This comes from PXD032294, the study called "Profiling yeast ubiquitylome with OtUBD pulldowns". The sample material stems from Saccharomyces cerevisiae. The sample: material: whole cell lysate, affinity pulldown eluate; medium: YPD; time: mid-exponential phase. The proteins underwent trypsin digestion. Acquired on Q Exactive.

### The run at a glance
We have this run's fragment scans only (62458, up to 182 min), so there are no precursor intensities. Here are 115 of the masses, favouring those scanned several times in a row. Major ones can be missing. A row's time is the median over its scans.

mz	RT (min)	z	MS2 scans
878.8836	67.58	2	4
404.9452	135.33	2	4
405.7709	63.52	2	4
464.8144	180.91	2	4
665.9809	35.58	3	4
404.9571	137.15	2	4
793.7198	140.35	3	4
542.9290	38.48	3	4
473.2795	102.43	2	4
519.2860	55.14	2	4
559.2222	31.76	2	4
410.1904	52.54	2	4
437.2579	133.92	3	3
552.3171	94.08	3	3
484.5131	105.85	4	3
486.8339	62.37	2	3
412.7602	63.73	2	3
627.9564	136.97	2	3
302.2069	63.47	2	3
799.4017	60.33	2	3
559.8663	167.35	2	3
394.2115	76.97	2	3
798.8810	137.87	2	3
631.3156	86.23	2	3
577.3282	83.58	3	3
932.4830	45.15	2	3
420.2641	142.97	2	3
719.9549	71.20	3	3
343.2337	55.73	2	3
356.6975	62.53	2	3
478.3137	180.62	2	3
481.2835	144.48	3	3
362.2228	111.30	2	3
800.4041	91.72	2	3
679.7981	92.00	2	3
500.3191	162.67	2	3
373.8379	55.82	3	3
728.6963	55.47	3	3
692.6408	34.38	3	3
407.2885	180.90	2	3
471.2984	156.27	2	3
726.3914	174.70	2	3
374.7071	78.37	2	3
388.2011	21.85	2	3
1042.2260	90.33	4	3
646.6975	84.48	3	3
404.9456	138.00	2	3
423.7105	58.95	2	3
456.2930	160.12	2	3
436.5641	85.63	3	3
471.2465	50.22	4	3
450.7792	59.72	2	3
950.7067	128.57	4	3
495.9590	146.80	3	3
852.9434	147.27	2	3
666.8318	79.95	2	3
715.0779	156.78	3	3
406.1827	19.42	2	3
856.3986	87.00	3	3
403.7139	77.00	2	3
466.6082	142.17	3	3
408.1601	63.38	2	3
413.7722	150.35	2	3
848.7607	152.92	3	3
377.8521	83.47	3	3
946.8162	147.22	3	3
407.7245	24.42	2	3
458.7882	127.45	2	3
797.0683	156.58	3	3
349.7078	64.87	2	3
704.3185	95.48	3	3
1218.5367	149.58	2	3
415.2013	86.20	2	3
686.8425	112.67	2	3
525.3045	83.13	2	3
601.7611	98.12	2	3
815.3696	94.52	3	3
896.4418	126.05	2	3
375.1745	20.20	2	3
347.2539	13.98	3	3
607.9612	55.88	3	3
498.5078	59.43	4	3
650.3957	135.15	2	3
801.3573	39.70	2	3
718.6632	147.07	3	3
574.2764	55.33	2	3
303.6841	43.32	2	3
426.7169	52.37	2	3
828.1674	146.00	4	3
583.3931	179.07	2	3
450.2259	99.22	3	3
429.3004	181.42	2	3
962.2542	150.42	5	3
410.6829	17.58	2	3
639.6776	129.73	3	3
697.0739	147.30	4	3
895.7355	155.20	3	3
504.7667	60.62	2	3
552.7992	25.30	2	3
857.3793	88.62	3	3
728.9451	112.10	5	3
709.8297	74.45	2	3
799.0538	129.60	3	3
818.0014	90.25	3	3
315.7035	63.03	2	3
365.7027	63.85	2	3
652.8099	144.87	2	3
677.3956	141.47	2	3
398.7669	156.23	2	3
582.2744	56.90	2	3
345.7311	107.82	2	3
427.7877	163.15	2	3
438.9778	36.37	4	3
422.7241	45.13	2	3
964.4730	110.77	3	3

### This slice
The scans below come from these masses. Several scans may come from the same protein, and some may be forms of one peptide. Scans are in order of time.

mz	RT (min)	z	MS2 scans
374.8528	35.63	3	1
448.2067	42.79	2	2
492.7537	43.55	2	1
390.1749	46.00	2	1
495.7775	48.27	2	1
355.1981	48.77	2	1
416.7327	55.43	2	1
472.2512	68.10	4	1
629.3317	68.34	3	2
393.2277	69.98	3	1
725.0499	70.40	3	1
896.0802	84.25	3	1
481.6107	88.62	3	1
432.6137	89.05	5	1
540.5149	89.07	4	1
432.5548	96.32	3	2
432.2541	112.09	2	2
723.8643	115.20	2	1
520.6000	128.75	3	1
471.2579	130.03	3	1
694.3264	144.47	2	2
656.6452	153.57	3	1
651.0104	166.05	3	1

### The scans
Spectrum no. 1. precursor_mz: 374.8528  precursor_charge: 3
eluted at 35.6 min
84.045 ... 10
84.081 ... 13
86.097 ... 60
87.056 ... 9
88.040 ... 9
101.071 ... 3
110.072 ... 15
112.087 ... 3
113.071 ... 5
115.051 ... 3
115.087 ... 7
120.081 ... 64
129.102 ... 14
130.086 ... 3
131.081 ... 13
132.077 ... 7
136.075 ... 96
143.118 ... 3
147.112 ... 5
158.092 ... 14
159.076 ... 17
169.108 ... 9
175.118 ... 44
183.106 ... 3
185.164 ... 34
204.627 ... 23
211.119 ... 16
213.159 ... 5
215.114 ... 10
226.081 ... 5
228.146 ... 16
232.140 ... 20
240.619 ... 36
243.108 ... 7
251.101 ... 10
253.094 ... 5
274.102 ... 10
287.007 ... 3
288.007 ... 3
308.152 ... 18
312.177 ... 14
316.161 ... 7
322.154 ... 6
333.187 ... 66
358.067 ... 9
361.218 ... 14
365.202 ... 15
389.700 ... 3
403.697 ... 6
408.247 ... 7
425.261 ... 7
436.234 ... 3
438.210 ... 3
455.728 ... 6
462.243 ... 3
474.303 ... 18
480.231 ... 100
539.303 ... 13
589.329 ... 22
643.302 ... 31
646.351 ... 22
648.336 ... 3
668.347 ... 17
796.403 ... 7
Top candidate: ARHDYFTGR - very strong
From: Low-affinity Fe(2+) transport protein (FET4, P40988)
Fragment matches: 480.231: b4; 136.075: Imm-Y; 333.187: y3; 120.081: Imm-F; 175.118: y1; 240.619: b4^2+; 643.302: b5; 232.140: y2; 159.076: internal TG; 228.146: b2; 211.119: b2-NH3; 365.202: b3; 110.072: Imm-H; 158.092: y1-NH3; 131.081: internal TG-CO; 215.114: y2-NH3; 88.040: Imm-D; 316.161: y3-NH3; 322.154: b5^2+; 253.094: internal HD; 112.087: Imm-R-NH3; 183.106: b3^2+; 462.243: y4-H2O
Probably co-isolated: VLNQENIHR (3+), giving 213.159: b2; 312.177: y2; 425.261: y3; 539.303: y4; 668.347: y5; 796.403: y6

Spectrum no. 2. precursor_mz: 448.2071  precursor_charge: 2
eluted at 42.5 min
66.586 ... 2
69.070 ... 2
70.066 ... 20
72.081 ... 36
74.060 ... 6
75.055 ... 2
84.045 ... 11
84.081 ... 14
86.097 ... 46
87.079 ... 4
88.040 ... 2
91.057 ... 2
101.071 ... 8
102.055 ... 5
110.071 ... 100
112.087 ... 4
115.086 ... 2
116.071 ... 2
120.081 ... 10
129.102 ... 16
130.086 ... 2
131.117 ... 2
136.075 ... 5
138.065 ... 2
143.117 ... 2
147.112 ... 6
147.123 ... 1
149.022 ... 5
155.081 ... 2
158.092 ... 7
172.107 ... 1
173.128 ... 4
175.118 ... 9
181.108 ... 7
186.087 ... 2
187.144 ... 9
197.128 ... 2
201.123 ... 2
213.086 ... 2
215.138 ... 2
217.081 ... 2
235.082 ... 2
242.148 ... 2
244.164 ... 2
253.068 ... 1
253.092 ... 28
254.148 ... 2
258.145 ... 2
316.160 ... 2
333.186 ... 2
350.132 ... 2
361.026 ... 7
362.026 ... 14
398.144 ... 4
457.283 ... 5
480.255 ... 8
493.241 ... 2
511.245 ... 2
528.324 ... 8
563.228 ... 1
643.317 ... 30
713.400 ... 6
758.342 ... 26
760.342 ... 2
Relative to scan 1, the neutral mass is about 227.14 Da lighter. Shared peaks include scan 1's y1 and y3. Shifted by that mass: scan 1's b4 to 253.092 (b2 here).
Top candidate: HDYFTGR - very strong
From: Low-affinity Fe(2+) transport protein (FET4, P40988)
Fragment matches: 110.071: Imm-H; 643.317: y5; 253.092: b2; 758.342: y6; 120.081: Imm-F; 175.118: y1; 480.255: y4; 158.092: y1-NH3; 74.060: Imm-T; 136.075: Imm-Y; 112.087: Imm-R-NH3; 398.144: b3-H2O; 235.082: b2-H2O; 316.160: y3-NH3; 333.186: y3; 88.040: Imm-D; 563.228: b4

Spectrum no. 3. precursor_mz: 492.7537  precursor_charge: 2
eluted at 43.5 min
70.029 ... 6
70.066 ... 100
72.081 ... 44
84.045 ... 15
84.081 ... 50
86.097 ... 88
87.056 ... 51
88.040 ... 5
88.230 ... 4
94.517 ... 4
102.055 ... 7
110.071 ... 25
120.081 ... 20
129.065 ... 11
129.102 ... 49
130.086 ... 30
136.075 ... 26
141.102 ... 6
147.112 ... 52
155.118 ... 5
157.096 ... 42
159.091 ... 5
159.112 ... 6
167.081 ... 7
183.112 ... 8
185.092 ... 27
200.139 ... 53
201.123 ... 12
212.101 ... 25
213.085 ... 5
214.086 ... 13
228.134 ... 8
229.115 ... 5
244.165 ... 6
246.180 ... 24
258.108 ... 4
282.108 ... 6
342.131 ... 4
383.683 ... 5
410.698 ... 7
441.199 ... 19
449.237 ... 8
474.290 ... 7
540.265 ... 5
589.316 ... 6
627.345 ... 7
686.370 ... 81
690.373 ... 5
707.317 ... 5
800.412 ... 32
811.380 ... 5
Top candidate: SPNPDEVVK - very strong
From: UTP--glucose-1-phosphate uridylyltransferase (UGP1, P32861)
Fragment matches: 70.066: Imm-P; 686.370: y6; 147.112: y1; 87.056: Imm-N; 84.081: Imm-K-NH3; 129.102: y1-H2O; 72.081: Imm-V; 157.096: a2; 800.412: y7; 130.086: y1-NH3; 185.092: b2; 212.101: internal PN; 246.180: y2; 441.199: internal PDEV; 84.045: Imm-E-H2O; 449.237: y8^2+; 474.290: y4; 102.055: Imm-E; 167.081: b2-H2O; 589.316: y5; 282.108: b3-NH3; 88.040: Imm-D; 540.265: internal PDEVV; 213.085: internal PD; 342.131: internal PDE

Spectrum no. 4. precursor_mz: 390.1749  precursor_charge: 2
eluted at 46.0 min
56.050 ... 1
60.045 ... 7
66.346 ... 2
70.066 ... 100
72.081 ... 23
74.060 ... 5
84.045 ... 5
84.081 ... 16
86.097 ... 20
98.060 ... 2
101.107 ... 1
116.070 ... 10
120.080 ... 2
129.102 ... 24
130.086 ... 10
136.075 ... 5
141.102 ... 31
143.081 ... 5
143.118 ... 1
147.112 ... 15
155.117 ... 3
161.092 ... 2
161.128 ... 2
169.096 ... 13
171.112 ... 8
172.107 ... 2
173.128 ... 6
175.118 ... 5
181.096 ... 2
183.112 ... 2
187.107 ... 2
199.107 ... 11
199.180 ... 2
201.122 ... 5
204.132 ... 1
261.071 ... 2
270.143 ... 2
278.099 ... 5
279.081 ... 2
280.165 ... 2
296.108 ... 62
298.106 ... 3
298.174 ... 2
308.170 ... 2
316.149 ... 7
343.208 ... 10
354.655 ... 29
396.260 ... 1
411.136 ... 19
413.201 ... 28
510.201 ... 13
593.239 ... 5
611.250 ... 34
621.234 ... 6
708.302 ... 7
Top candidate: APTVDC[+45.9877]K - very strong
From: Low-affinity Fe(2+) transport protein (FET4, P40988)
Fragment matches: 70.066: Imm-P; 296.108: y2; 611.250: y5; 141.102: a2; 354.655: y6^2+; 413.201: internal PTVD; 129.102: y1-H2O; 72.081: Imm-V; 411.136: y3; 84.081: Imm-K-NH3; 147.112: y1; 169.096: b2; 510.201: y4; 199.107: internal PT; 130.086: y1-NH3; 171.112: internal PT-CO; 316.149: internal TVD; 708.302: y6; 173.128: internal TV-CO; 201.122: internal TV; 74.060: Imm-T; 278.099: y2-H2O; 593.239: y5-H2O; 280.165: internal PTV-H2O; 183.112: internal TV-H2O; 270.143: b3; 298.174: internal PTV; 279.081: y2-NH3; 181.096: internal PT-H2O; 101.107: Imm-K

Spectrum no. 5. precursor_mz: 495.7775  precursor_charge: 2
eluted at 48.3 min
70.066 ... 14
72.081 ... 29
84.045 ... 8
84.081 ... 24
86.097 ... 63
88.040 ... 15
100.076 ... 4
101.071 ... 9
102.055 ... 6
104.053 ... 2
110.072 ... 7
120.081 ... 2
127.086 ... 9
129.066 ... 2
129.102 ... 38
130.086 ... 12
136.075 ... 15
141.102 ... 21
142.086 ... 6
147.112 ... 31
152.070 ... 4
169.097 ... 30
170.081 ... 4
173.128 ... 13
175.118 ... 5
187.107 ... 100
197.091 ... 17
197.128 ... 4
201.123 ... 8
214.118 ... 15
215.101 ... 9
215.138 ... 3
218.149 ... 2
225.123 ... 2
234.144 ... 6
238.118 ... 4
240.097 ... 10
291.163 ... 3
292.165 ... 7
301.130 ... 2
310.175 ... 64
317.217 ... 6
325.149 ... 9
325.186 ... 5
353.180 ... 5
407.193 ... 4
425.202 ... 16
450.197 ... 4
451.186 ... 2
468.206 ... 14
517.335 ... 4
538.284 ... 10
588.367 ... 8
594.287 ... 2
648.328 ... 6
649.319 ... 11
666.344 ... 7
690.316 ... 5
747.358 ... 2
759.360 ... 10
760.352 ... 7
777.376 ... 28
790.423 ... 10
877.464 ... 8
Top candidate: LSSDASIVAK - very strong
From: ATP-dependent permease MDL1, mitochondrial (MDL1, P33310)
Fragment matches: 86.097: Imm-L/I; 129.102: y1-H2O; 147.112: y1; 72.081: Imm-V; 84.081: Imm-K-NH3; 88.040: Imm-D; 173.128: a2; 130.086: y1-NH3; 790.423: y8; 201.123: b2; 877.464: y9; 588.367: y6; 317.217: y3; 517.335: y5; 218.149: y2

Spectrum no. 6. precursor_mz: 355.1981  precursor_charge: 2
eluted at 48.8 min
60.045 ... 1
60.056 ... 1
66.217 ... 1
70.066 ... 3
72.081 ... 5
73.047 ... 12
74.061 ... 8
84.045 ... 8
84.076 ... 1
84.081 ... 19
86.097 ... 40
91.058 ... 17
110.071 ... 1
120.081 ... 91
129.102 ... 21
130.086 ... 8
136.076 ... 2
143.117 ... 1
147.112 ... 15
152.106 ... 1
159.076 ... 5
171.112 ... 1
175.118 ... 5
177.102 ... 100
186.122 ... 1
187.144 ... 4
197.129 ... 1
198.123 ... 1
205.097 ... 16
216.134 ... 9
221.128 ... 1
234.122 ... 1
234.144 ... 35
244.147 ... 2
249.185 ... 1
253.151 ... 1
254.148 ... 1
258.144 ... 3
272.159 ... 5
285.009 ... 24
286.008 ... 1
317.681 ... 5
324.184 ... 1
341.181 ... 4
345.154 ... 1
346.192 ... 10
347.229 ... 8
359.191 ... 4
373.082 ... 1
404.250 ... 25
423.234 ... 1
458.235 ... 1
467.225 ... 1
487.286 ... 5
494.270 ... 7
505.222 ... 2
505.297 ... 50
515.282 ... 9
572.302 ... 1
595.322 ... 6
Top candidate: GFTGLSK - very strong
From: Low-affinity Fe(2+) transport protein (FET4, P40988)
Fragment matches: 177.102: a2; 120.081: Imm-F; 505.297: y5; 86.097: Imm-L/I; 234.144: y2; 404.250: y4; 129.102: y1-H2O; 84.081: Imm-K-NH3; 205.097: b2; 147.112: y1; 346.192: precursor-H2O^2+; 216.134: y2-H2O; 130.086: y1-NH3; 74.061: Imm-T; 347.229: y3; 272.159: internal TGL; 317.681: y6-H2O^2+; 159.076: internal TG; 487.286: y5-H2O; 359.191: internal TGLS; 258.144: internal GLS; 244.147: y5-H2O^2+; 345.154: b4-H2O; 60.045: Imm-S; 458.235: b5-H2O; 143.117: internal GL-CO; 254.148: internal TGL-H2O; 253.151: y5^2+; 171.112: internal GL

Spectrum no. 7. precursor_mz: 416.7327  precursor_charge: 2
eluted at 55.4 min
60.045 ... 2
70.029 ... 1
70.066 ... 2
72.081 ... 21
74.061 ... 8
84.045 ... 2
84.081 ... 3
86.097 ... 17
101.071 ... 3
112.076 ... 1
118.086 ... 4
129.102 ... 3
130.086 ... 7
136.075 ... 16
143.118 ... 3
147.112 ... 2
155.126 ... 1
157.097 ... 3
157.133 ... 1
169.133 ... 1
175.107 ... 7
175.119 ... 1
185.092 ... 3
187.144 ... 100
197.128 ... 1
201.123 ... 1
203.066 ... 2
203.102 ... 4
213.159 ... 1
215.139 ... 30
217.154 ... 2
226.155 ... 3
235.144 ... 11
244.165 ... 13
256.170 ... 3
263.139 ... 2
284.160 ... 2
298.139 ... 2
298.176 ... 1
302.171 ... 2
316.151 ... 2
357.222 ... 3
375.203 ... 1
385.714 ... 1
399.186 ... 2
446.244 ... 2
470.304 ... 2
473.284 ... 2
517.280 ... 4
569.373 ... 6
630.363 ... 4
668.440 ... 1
Top candidate: TTLAAMPK - very strong
From: Ergosterol biosynthetic protein 28 (ERG28, P40030)
Fragment matches: 86.097: Imm-L/I; 244.165: y2; 74.061: a1; 175.107: a2; 130.086: y1-NH3; 203.102: b2; 630.363: y6; 517.280: y5; 226.155: y2-H2O; 84.081: Imm-K-NH3; 129.102: y1-H2O; 185.092: b2-H2O; 70.066: Imm-P; 446.244: y4; 147.112: y1; 375.203: y3; 298.176: b3-H2O

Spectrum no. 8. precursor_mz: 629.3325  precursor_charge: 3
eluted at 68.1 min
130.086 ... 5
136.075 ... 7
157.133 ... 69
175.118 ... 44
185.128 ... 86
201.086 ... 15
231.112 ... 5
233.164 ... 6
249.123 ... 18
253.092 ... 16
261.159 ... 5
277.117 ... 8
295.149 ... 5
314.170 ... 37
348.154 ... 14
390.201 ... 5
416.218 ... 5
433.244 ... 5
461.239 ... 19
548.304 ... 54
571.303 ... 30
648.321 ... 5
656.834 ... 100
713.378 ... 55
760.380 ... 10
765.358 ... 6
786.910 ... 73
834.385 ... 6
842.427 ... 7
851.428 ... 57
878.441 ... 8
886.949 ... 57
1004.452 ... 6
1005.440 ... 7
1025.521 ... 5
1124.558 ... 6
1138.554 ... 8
Top candidate: IAEFLGNPGARPDVHHR - very strong
From: Low-affinity Fe(2+) transport protein (FET4, P40988)
Fragment matches: 656.834: y12^2+; 185.128: b2; 786.910: y14^2+; 157.133: a2; 851.428: y15^2+; 886.949: y16^2+; 713.378: y13^2+; 548.304: y4; 175.118: y1; 314.170: b3; 571.303: y10^2+; 461.239: b4; 249.123: internal EF-CO; 201.086: internal AE; 348.154: internal AEF; 760.380: y6; 277.117: internal EF; 878.441: y16-NH3^2+; 233.164: internal FL-CO; 433.244: a4; 648.321: y12-NH3^2+; 390.201: internal EFL; 261.159: internal FL; 295.149: y2-NH3

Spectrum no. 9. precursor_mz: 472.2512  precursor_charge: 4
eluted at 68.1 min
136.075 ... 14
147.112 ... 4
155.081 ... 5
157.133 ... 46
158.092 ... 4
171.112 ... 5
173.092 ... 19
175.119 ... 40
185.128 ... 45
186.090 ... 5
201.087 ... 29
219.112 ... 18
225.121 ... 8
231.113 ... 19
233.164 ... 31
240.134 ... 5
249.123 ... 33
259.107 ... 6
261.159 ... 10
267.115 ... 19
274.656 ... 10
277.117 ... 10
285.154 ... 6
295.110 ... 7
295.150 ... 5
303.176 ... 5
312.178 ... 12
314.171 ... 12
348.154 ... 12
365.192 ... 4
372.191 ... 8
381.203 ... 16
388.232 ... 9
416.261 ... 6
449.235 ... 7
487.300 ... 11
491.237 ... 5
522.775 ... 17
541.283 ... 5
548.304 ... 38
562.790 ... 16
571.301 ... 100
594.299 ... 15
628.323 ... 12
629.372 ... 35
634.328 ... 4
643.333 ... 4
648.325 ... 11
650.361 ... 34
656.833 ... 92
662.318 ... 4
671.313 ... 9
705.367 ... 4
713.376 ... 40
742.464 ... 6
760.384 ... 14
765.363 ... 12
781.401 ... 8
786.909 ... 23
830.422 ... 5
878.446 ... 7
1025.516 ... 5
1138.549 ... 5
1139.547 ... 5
The same neutral mass as scan 8, at another charge and at about the same time. Shared peaks include that scan's b3, y1, y4, y6, y10^2+, y12^2+, y13^2+ and y14^2+.
Top candidate: IAEFLGNPGARPDVHHR - very strong
From: Low-affinity Fe(2+) transport protein (FET4, P40988)
Fragment matches: 571.301: y10^2+; 656.833: y12^2+; 157.133: a2; 185.128: b2; 175.119: y1; 713.376: y13^2+; 548.304: y4; 249.123: internal EF-CO; 233.164: internal FL-CO; 201.087: internal AE; 786.909: y14^2+; 173.092: internal AE-CO; 522.775: y9^2+; 562.790: y10-NH3^2+; 381.203: y10^3+; 594.299: internal PGARPD; 760.384: y6; 314.171: b3; 628.323: y11^2+; 348.154: internal AEF; 312.178: y2; 648.325: y12-NH3^2+; 277.117: internal EF; 274.656: y4^2+; 261.159: internal FL; 225.121: y3^2+; 449.235: y3; 285.154: internal LGN; 259.107: internal EF-H2O; 155.081: internal PG; 295.150: y2-NH3; 171.112: internal LG; 158.092: y1-NH3

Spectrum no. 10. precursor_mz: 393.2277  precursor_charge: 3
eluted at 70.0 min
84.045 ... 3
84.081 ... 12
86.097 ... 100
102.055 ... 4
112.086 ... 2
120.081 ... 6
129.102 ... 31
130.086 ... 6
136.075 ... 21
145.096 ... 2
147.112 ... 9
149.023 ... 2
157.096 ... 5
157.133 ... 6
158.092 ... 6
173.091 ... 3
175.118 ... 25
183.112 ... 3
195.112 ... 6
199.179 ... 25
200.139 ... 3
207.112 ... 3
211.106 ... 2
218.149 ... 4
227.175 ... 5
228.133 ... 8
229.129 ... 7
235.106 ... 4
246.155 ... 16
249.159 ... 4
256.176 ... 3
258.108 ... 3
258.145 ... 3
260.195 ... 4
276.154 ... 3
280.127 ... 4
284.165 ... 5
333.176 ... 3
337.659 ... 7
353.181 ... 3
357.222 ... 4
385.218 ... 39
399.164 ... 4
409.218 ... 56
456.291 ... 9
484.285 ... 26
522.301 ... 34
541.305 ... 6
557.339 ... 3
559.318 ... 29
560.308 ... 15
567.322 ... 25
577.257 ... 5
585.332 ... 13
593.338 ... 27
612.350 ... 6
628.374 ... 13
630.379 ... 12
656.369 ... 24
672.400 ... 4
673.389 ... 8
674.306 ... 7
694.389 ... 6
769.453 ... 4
Top candidate: RVEVTALYAR - very strong
From: Low-affinity Fe(2+) transport protein (FET4, P40988)
Fragment matches: 86.097: Imm-L/I; 409.218: y3; 385.218: b3; 522.301: y4; 593.338: y5; 484.285: b4; 567.322: b5-H2O; 175.118: y1; 656.369: b6; 136.075: Imm-Y; 246.155: y2; 628.374: a6; 585.332: b5; 456.291: a4; 229.129: y2-NH3; 158.092: y1-NH3; 694.389: y6; 284.165: b5-H2O^2+; 357.222: a3; 235.106: internal YA; 102.055: Imm-E; 769.453: b7; 256.176: b2; 557.339: a5; 84.045: Imm-E-H2O; 207.112: internal YA-CO; 173.091: internal TA; 145.096: internal TA-CO; 112.086: Imm-R-NH3

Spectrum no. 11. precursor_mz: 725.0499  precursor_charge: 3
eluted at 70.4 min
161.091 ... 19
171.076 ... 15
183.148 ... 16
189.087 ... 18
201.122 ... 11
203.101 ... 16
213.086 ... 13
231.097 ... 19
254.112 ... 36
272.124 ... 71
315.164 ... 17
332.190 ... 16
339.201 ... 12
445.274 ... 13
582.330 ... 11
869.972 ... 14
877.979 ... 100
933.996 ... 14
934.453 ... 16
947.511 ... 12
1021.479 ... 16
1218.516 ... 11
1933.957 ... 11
Top candidate: STTEPIQLNNKHDLHLGQK - strong
From: Transposon Ty1-JR2 Gag-Pol polyprotein (TY1B-JR2, P47100) (or a close relative)
Fragment matches: 877.979: y15^2+; 272.124: b3-H2O; 161.091: a2; 231.097: internal TE; 189.087: b2; 315.164: y3-NH3; 203.101: internal TT; 332.190: y3; 171.076: b2-H2O; 933.996: y16-NH3^2+; 445.274: y4; 213.086: internal TE-H2O; 339.201: internal PIQ; 582.330: y5

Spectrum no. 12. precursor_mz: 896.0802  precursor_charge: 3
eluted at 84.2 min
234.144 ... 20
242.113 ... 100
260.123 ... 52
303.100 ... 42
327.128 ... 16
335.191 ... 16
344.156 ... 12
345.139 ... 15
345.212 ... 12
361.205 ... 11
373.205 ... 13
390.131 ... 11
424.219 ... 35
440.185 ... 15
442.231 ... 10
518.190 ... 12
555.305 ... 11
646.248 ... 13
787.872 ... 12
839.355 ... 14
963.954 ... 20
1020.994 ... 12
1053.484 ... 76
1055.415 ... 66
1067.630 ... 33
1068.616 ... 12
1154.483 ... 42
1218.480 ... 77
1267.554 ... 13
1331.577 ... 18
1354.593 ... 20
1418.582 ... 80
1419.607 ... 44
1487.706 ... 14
Top candidate: not identified

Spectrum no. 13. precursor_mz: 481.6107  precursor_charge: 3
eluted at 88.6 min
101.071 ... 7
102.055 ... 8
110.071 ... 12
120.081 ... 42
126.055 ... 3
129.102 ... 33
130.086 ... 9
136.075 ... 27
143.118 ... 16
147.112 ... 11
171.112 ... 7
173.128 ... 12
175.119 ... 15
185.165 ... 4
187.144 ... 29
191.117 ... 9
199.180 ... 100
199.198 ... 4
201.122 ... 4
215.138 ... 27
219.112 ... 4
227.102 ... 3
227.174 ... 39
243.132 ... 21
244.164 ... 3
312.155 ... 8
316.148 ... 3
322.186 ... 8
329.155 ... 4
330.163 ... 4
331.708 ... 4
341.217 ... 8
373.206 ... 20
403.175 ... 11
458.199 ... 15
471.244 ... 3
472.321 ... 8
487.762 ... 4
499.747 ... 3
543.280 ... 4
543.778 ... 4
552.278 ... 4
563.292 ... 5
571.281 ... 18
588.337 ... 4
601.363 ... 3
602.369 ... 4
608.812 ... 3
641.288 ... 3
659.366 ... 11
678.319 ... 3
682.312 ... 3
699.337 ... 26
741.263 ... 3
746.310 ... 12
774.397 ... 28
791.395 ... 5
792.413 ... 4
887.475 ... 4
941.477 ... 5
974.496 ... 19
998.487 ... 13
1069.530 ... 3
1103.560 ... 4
Top candidate: LLLESIDASKPEK - strong
From: GPI inositol-deacylase (BST1, P43571)
Fragment matches: 199.180: a2; 227.174: b2; 129.102: y1-H2O; 774.397: y7; 373.206: y3; 974.496: y9; 147.112: y1; 659.366: y6; 130.086: y1-NH3; 312.155: internal LES-H2O; 102.055: Imm-E; 487.762: y9^2+; 588.337: y5; 552.278: y10^2+; 887.475: y8; 543.778: y10-NH3^2+; 1103.560: y10; 330.163: internal LES; 543.280: y10-H2O^2+; 316.148: internal SID

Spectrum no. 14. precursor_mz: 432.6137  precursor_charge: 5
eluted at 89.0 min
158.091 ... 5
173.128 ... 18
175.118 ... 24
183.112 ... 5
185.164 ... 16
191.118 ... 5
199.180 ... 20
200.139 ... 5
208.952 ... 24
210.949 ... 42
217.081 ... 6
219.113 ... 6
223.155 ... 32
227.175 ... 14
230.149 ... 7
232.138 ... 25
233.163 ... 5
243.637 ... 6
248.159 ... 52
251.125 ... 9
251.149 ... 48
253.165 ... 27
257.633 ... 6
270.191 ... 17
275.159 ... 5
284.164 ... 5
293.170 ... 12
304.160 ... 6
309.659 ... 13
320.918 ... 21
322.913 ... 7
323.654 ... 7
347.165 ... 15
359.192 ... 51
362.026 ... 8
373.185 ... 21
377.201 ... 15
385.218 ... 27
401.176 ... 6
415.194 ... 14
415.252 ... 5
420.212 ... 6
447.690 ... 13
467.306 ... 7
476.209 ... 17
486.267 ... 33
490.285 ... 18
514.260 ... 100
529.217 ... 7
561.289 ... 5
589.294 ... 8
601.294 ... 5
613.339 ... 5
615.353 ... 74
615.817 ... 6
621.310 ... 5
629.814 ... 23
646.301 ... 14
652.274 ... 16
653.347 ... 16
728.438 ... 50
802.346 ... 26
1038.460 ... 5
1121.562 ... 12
Top candidate: LRDEVSGNHLHVC[+45.9877]YIETK - very strong
From: Transposon Ty1-JR2 Gag-Pol polyprotein (TY1B-JR2, P47100) (or a close relative)
Fragment matches: 514.260: b4; 248.159: y2; 359.192: y3-H2O; 486.267: a4; 253.165: b2-NH3; 385.218: b3; 802.346: y6; 629.814: b11^2+; 490.285: y4; 270.191: b2; 653.347: y5; 377.201: y3; 1121.562: b10; 230.149: y2-H2O; 420.212: b11^3+; 257.633: b4^2+; 401.176: internal RDE; 1038.460: y8; 561.289: b10^2+

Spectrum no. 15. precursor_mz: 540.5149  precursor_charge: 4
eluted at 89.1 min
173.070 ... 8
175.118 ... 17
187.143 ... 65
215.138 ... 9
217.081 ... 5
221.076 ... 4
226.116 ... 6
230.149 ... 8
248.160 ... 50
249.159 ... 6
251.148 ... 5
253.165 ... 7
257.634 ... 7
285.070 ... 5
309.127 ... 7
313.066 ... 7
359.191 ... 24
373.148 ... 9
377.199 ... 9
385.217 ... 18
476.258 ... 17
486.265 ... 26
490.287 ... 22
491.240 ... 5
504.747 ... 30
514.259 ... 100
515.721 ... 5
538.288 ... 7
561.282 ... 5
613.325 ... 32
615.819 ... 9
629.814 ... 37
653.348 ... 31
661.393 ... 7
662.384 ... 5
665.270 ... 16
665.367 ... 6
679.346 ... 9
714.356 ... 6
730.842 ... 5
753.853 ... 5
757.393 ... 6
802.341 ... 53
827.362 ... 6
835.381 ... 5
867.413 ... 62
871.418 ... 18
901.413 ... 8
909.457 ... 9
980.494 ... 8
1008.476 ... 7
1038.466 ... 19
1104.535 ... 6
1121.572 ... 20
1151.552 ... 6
The same neutral mass as scan 14, at another charge and at about the same time. Shared peaks include scan 14's b10^2+, b11^2+, y2, y3, y4, y5, y6 and y8.
Top candidate: LRDEVSGNHLHVC[+45.9877]YIETK - very strong
From: Transposon Ty1-JR2 Gag-Pol polyprotein (TY1B-JR2, P47100) (or a close relative)
Fragment matches: 514.259: b4; 802.341: y6; 248.160: y2; 629.814: b11^2+; 613.325: b5; 653.348: y5; 504.747: b9^2+; 486.265: a4; 359.191: y3-H2O; 490.287: y4; 1121.572: b10; 1038.466: y8; 871.418: b8; 385.217: b3; 679.346: b12^2+; 377.199: y3; 230.149: y2-H2O; 901.413: y7; 309.127: internal GNH; 1008.476: b9; 257.634: b4^2+; 313.066: internal C[+45.9877]Y; 253.165: b2-NH3; 757.393: b7; 1104.535: b10-NH3; 1151.552: y9; 561.282: b10^2+; 753.853: b13^2+; 285.070: internal C[+45.9877]Y-CO; 835.381: b14^2+; 251.148: internal HL

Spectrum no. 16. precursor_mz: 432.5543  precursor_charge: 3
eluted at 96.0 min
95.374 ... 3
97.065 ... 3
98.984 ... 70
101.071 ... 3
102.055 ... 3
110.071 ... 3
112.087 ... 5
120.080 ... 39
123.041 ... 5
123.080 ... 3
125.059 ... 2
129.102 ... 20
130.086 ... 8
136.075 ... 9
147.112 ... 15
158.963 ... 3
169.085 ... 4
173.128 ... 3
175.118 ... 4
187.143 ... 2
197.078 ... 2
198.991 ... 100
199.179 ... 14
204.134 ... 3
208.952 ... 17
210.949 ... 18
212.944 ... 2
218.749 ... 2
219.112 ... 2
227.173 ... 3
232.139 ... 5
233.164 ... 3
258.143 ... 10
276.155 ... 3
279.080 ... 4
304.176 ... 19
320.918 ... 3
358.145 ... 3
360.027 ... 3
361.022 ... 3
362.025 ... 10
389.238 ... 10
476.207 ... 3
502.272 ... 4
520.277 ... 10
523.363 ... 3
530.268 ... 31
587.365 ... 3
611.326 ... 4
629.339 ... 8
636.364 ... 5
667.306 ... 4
Top candidate: RFPEVM[+15.9949]MLEK - strong
From: Low-affinity Fe(2+) transport protein (FET4, P40988)
Fragment matches: 120.080: Imm-F; 530.268: b4; 129.102: y1-H2O; 304.176: b2; 147.112: y1; 258.143: y2-H2O; 389.238: y3; 520.277: y4; 130.086: y1-NH3; 629.339: b5; 112.087: Imm-R-NH3; 502.272: y4-H2O; 611.326: b5-H2O; 667.306: y5; 102.055: Imm-E; 276.155: y2

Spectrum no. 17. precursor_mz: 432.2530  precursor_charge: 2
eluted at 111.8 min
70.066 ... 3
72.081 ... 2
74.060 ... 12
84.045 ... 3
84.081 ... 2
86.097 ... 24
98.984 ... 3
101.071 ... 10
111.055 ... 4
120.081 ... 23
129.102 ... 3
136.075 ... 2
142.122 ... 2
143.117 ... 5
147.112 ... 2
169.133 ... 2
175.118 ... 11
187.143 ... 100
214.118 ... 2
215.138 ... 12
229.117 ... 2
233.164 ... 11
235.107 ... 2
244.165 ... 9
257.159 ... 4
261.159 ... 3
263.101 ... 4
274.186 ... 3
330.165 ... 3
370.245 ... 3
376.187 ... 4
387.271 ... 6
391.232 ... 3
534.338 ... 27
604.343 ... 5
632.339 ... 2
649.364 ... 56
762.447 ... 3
Top candidate: TLDFLVR - very strong
From: Low-affinity Fe(2+) transport protein (FET4, P40988)
Fragment matches: 187.143: a2; 649.364: y5; 534.338: y4; 86.097: Imm-L/I; 120.081: Imm-F; 215.138: b2; 74.060: a1; 233.164: internal FL-CO; 175.118: y1; 387.271: y3; 257.159: y2-NH3; 263.101: internal DF; 376.187: internal LDF; 330.165: b3; 762.447: y6; 274.186: y2; 370.245: y3-NH3; 261.159: internal FL; 235.107: internal DF-CO; 72.081: Imm-V; 229.117: internal LD; 632.339: y5-NH3

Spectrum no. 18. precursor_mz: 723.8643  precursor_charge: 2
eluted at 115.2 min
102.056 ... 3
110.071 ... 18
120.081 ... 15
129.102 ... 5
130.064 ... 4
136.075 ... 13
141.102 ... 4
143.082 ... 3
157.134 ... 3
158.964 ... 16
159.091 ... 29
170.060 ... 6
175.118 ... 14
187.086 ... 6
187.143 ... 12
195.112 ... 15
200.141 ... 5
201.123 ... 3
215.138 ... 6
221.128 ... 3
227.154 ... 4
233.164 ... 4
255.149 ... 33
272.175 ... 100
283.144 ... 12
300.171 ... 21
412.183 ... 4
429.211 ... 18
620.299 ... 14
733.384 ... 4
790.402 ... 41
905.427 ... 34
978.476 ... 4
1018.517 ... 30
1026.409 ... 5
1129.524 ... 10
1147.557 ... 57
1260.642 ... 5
Top candidate: WIEIDGINTTER - very strong
From: Pre-mRNA-splicing factor SAD1 (SAD1, P43589)
Fragment matches: 272.175: a2; 1147.557: y10; 790.402: y7; 905.427: y8; 1018.517: y9; 159.091: Imm-W; 300.171: b2; 429.211: b3; 620.299: y5; 175.118: y1; 1260.642: y11; 733.384: y6; 102.056: Imm-E

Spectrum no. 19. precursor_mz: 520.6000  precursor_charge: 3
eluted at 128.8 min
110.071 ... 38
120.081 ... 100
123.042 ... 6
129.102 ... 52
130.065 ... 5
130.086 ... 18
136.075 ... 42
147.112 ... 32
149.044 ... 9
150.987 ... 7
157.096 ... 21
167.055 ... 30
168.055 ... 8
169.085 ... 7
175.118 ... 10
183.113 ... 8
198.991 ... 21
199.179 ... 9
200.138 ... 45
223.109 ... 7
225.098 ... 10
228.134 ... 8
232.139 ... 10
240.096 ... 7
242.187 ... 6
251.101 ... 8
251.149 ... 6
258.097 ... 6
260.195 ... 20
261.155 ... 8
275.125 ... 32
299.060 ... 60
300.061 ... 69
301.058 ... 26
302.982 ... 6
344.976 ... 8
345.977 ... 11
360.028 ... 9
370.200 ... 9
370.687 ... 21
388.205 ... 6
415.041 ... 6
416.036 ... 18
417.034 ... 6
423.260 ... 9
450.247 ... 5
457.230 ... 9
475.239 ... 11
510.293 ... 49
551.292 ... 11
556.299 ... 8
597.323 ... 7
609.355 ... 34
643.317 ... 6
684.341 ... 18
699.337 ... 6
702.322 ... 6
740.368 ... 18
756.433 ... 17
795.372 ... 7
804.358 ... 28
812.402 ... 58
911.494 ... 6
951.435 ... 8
Top candidate: HHLSVDDFVSYLK - very strong
From: Pre-mRNA-splicing factor SAD1 (SAD1, P43589)
Fragment matches: 120.081: Imm-F; 129.102: y1-H2O; 510.293: y4; 136.075: Imm-Y; 110.071: Imm-H; 609.355: y5; 275.125: b2; 147.112: y1; 804.358: b7; 260.195: y2; 130.086: y1-NH3; 756.433: y6; 475.239: b4; 457.230: b4-H2O; 370.200: b3-H2O; 423.260: y3; 951.435: b8; 556.299: b5-H2O; 242.187: y2-H2O; 388.205: b3

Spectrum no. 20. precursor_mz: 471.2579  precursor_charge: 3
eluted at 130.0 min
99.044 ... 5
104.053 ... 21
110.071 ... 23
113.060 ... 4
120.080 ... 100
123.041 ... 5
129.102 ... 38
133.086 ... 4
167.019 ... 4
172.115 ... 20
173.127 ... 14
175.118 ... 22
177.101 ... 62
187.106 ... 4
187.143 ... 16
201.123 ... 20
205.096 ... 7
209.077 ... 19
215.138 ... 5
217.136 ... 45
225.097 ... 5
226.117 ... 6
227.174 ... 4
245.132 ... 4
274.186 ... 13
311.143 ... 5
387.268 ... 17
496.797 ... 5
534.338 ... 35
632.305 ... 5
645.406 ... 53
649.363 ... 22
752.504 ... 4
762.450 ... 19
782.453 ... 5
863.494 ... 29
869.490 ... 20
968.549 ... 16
Against scan 17, this peptide measures about 548.26 Da heavier. Shared peaks include that scan's y1, y2, y3, y4, y5 and y6.
Top candidate: GFTDKTLDFLVR - very strong
From: Low-affinity Fe(2+) transport protein (FET4, P40988)
Fragment matches: 120.080: Imm-F; 177.101: a2; 534.338: y4; 863.494: y7; 649.363: y5; 175.118: y1; 762.450: y6; 387.268: y3; 187.143: internal TL-CO; 274.186: y2; 205.096: b2; 215.138: internal TL; 632.305: b6-H2O

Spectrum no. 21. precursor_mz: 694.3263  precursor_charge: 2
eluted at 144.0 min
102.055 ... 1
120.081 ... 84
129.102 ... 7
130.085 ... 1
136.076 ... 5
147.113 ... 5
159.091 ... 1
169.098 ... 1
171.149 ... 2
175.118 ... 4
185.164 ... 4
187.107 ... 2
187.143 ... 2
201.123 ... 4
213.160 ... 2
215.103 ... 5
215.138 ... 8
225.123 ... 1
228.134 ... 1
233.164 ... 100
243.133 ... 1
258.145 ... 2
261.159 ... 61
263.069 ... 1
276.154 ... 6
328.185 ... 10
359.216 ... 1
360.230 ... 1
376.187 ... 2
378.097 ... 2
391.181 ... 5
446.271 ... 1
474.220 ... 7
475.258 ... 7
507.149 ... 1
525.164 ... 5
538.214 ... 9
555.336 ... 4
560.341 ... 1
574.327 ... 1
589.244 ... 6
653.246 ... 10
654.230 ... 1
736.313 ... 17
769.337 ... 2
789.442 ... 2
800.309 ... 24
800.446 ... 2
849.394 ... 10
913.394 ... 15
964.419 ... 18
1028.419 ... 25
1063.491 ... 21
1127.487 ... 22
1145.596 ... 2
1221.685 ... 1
Top candidate: FLVDIFDM[+15.9949]DEK - very strong
From: Low-affinity Fe(2+) transport protein (FET4, P40988)
Fragment matches: 233.164: a2; 120.081: Imm-F; 261.159: b2; 1028.419: y8; 800.309: y6; 1127.487: y9; 1063.491: y9-CH4SO; 964.419: y8-CH4SO; 736.313: y6-CH4SO; 913.394: y7; 849.394: y7-CH4SO; 328.185: internal LVD; 653.246: y5; 538.214: y4; 475.258: b4; 474.220: y4-CH4SO; 129.102: y1-H2O; 589.244: y5-CH4SO; 276.154: y2; 147.113: y1; 525.164: internal FDM[+15.9949]D; 391.181: y3; 215.103: internal VD; 185.164: internal LV-CO; 376.187: internal DIF; 258.145: y2-H2O; 187.107: internal VD-CO; 213.160: internal LV; 378.097: internal DM[+15.9949]D; 263.069: internal DM[+15.9949]; 360.230: b3; 130.085: y1-NH3; 102.055: Imm-E

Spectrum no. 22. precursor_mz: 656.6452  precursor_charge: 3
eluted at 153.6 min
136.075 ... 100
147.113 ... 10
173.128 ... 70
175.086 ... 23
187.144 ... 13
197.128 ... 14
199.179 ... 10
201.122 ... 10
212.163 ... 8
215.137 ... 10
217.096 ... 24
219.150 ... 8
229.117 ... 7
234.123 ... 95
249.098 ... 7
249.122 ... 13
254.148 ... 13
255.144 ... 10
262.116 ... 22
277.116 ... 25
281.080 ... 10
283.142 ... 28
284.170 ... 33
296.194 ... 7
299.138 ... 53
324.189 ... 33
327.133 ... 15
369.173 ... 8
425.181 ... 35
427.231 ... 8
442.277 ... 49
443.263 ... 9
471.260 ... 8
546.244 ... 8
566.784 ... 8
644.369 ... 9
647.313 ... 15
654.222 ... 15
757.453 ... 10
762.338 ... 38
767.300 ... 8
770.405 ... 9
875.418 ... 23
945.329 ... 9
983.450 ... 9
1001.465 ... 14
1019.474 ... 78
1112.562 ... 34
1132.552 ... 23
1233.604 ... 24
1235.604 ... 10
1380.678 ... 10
Top candidate: NFYYFTIGSIDSFEHK - very strong
From: Mitochondrial inner membrane m-AAA protease component YTA12 (YTA12, P40341)
Fragment matches: 136.075: Imm-Y; 234.123: a2; 1019.474: y9; 173.128: internal SI-CO; 299.138: internal YY-CO; 762.338: y6; 425.181: b3; 284.170: y2; 277.116: internal FE; 1233.604: y11; 1132.552: y10; 875.418: y7; 262.116: b2; 327.133: internal YY; 647.313: y5; 1001.465: y9-H2O; 197.128: internal TI-H2O; 187.144: internal TI-CO; 249.122: internal FT; 201.122: internal SI; 147.113: y1; 1380.678: y12; 215.137: internal TI; 566.784: y10^2+; 229.117: internal ID

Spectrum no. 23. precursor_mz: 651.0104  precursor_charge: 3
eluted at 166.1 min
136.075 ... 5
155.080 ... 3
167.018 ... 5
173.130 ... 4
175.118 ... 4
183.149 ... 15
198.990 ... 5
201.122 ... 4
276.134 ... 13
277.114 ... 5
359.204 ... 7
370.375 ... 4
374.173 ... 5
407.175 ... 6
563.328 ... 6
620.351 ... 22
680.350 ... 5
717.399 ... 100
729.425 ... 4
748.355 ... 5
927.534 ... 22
Top candidate: FQMLEVFEPIPGALGFR - strong
From: Kynureninase (BNA5, Q05979)
Fragment matches: 717.399: y7; 620.351: y6; 927.534: y9; 276.134: b2; 359.204: y7^2+; 563.328: y5; 407.175: b3; 374.173: internal MLE; 175.118: y1; 155.080: internal PG

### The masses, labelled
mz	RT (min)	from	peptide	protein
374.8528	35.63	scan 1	ARHDYFTGR	FET4
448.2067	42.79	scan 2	HDYFTGR	FET4
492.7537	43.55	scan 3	SPNPDEVVK	UGP1
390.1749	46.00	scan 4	APTVDC[+45.9877]K	FET4
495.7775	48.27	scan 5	LSSDASIVAK	MDL1
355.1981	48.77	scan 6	GFTGLSK	FET4
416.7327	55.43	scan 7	TTLAAMPK	ERG28
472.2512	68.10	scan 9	IAEFLGNPGARPDVHHR	FET4
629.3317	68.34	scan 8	IAEFLGNPGARPDVHHR	FET4
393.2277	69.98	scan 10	RVEVTALYAR	FET4
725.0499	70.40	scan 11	STTEPIQLNNKHDLHLGQK	TY1B-JR2 (or a close relative)
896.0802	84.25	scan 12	unlabelled	-
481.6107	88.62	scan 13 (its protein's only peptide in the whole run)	LLLESIDASKPEK	BST1 (rests on one peptide)
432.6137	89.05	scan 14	LRDEVSGNHLHVC[+45.9877]YIETK	TY1B-JR2 (or a close relative)
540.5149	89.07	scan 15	LRDEVSGNHLHVC[+45.9877]YIETK	TY1B-JR2 (or a close relative)
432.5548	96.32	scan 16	RFPEVM[+15.9949]MLEK	FET4
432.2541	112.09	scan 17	TLDFLVR	FET4
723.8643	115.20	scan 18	WIEIDGINTTER	SAD1
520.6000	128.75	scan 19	HHLSVDDFVSYLK	SAD1
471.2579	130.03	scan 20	GFTDKTLDFLVR	FET4
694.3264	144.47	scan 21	FLVDIFDM[+15.9949]DEK	FET4
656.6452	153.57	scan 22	NFYYFTIGSIDSFEHK	YTA12
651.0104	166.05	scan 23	FQMLEVFEPIPGALGFR	BNA5

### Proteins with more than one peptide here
- Scans 1, 2, 4, 6, 8, 9, 10, 16, 17, 20 and 21: 10 peptides of Low-affinity Fe(2+) transport protein (FET4, P40988). These scans cover residues 4-27, 74-92, 297-316, 523-532 and 543-552 of its 552 residues.
- Scans 11, 14 and 15: 2 peptides of Transposon Ty1-JR2 Gag-Pol polyprotein (TY1B-JR2, P47100). These scans cover residues 420-438 and 1713-1730 of its 1755 residues. Each could also come from a close relative.
- Scans 18 and 19: 2 peptides of Pre-mRNA-splicing factor SAD1 (SAD1, P43589). These scans cover residues 208-220 and 418-429 of its 448 residues.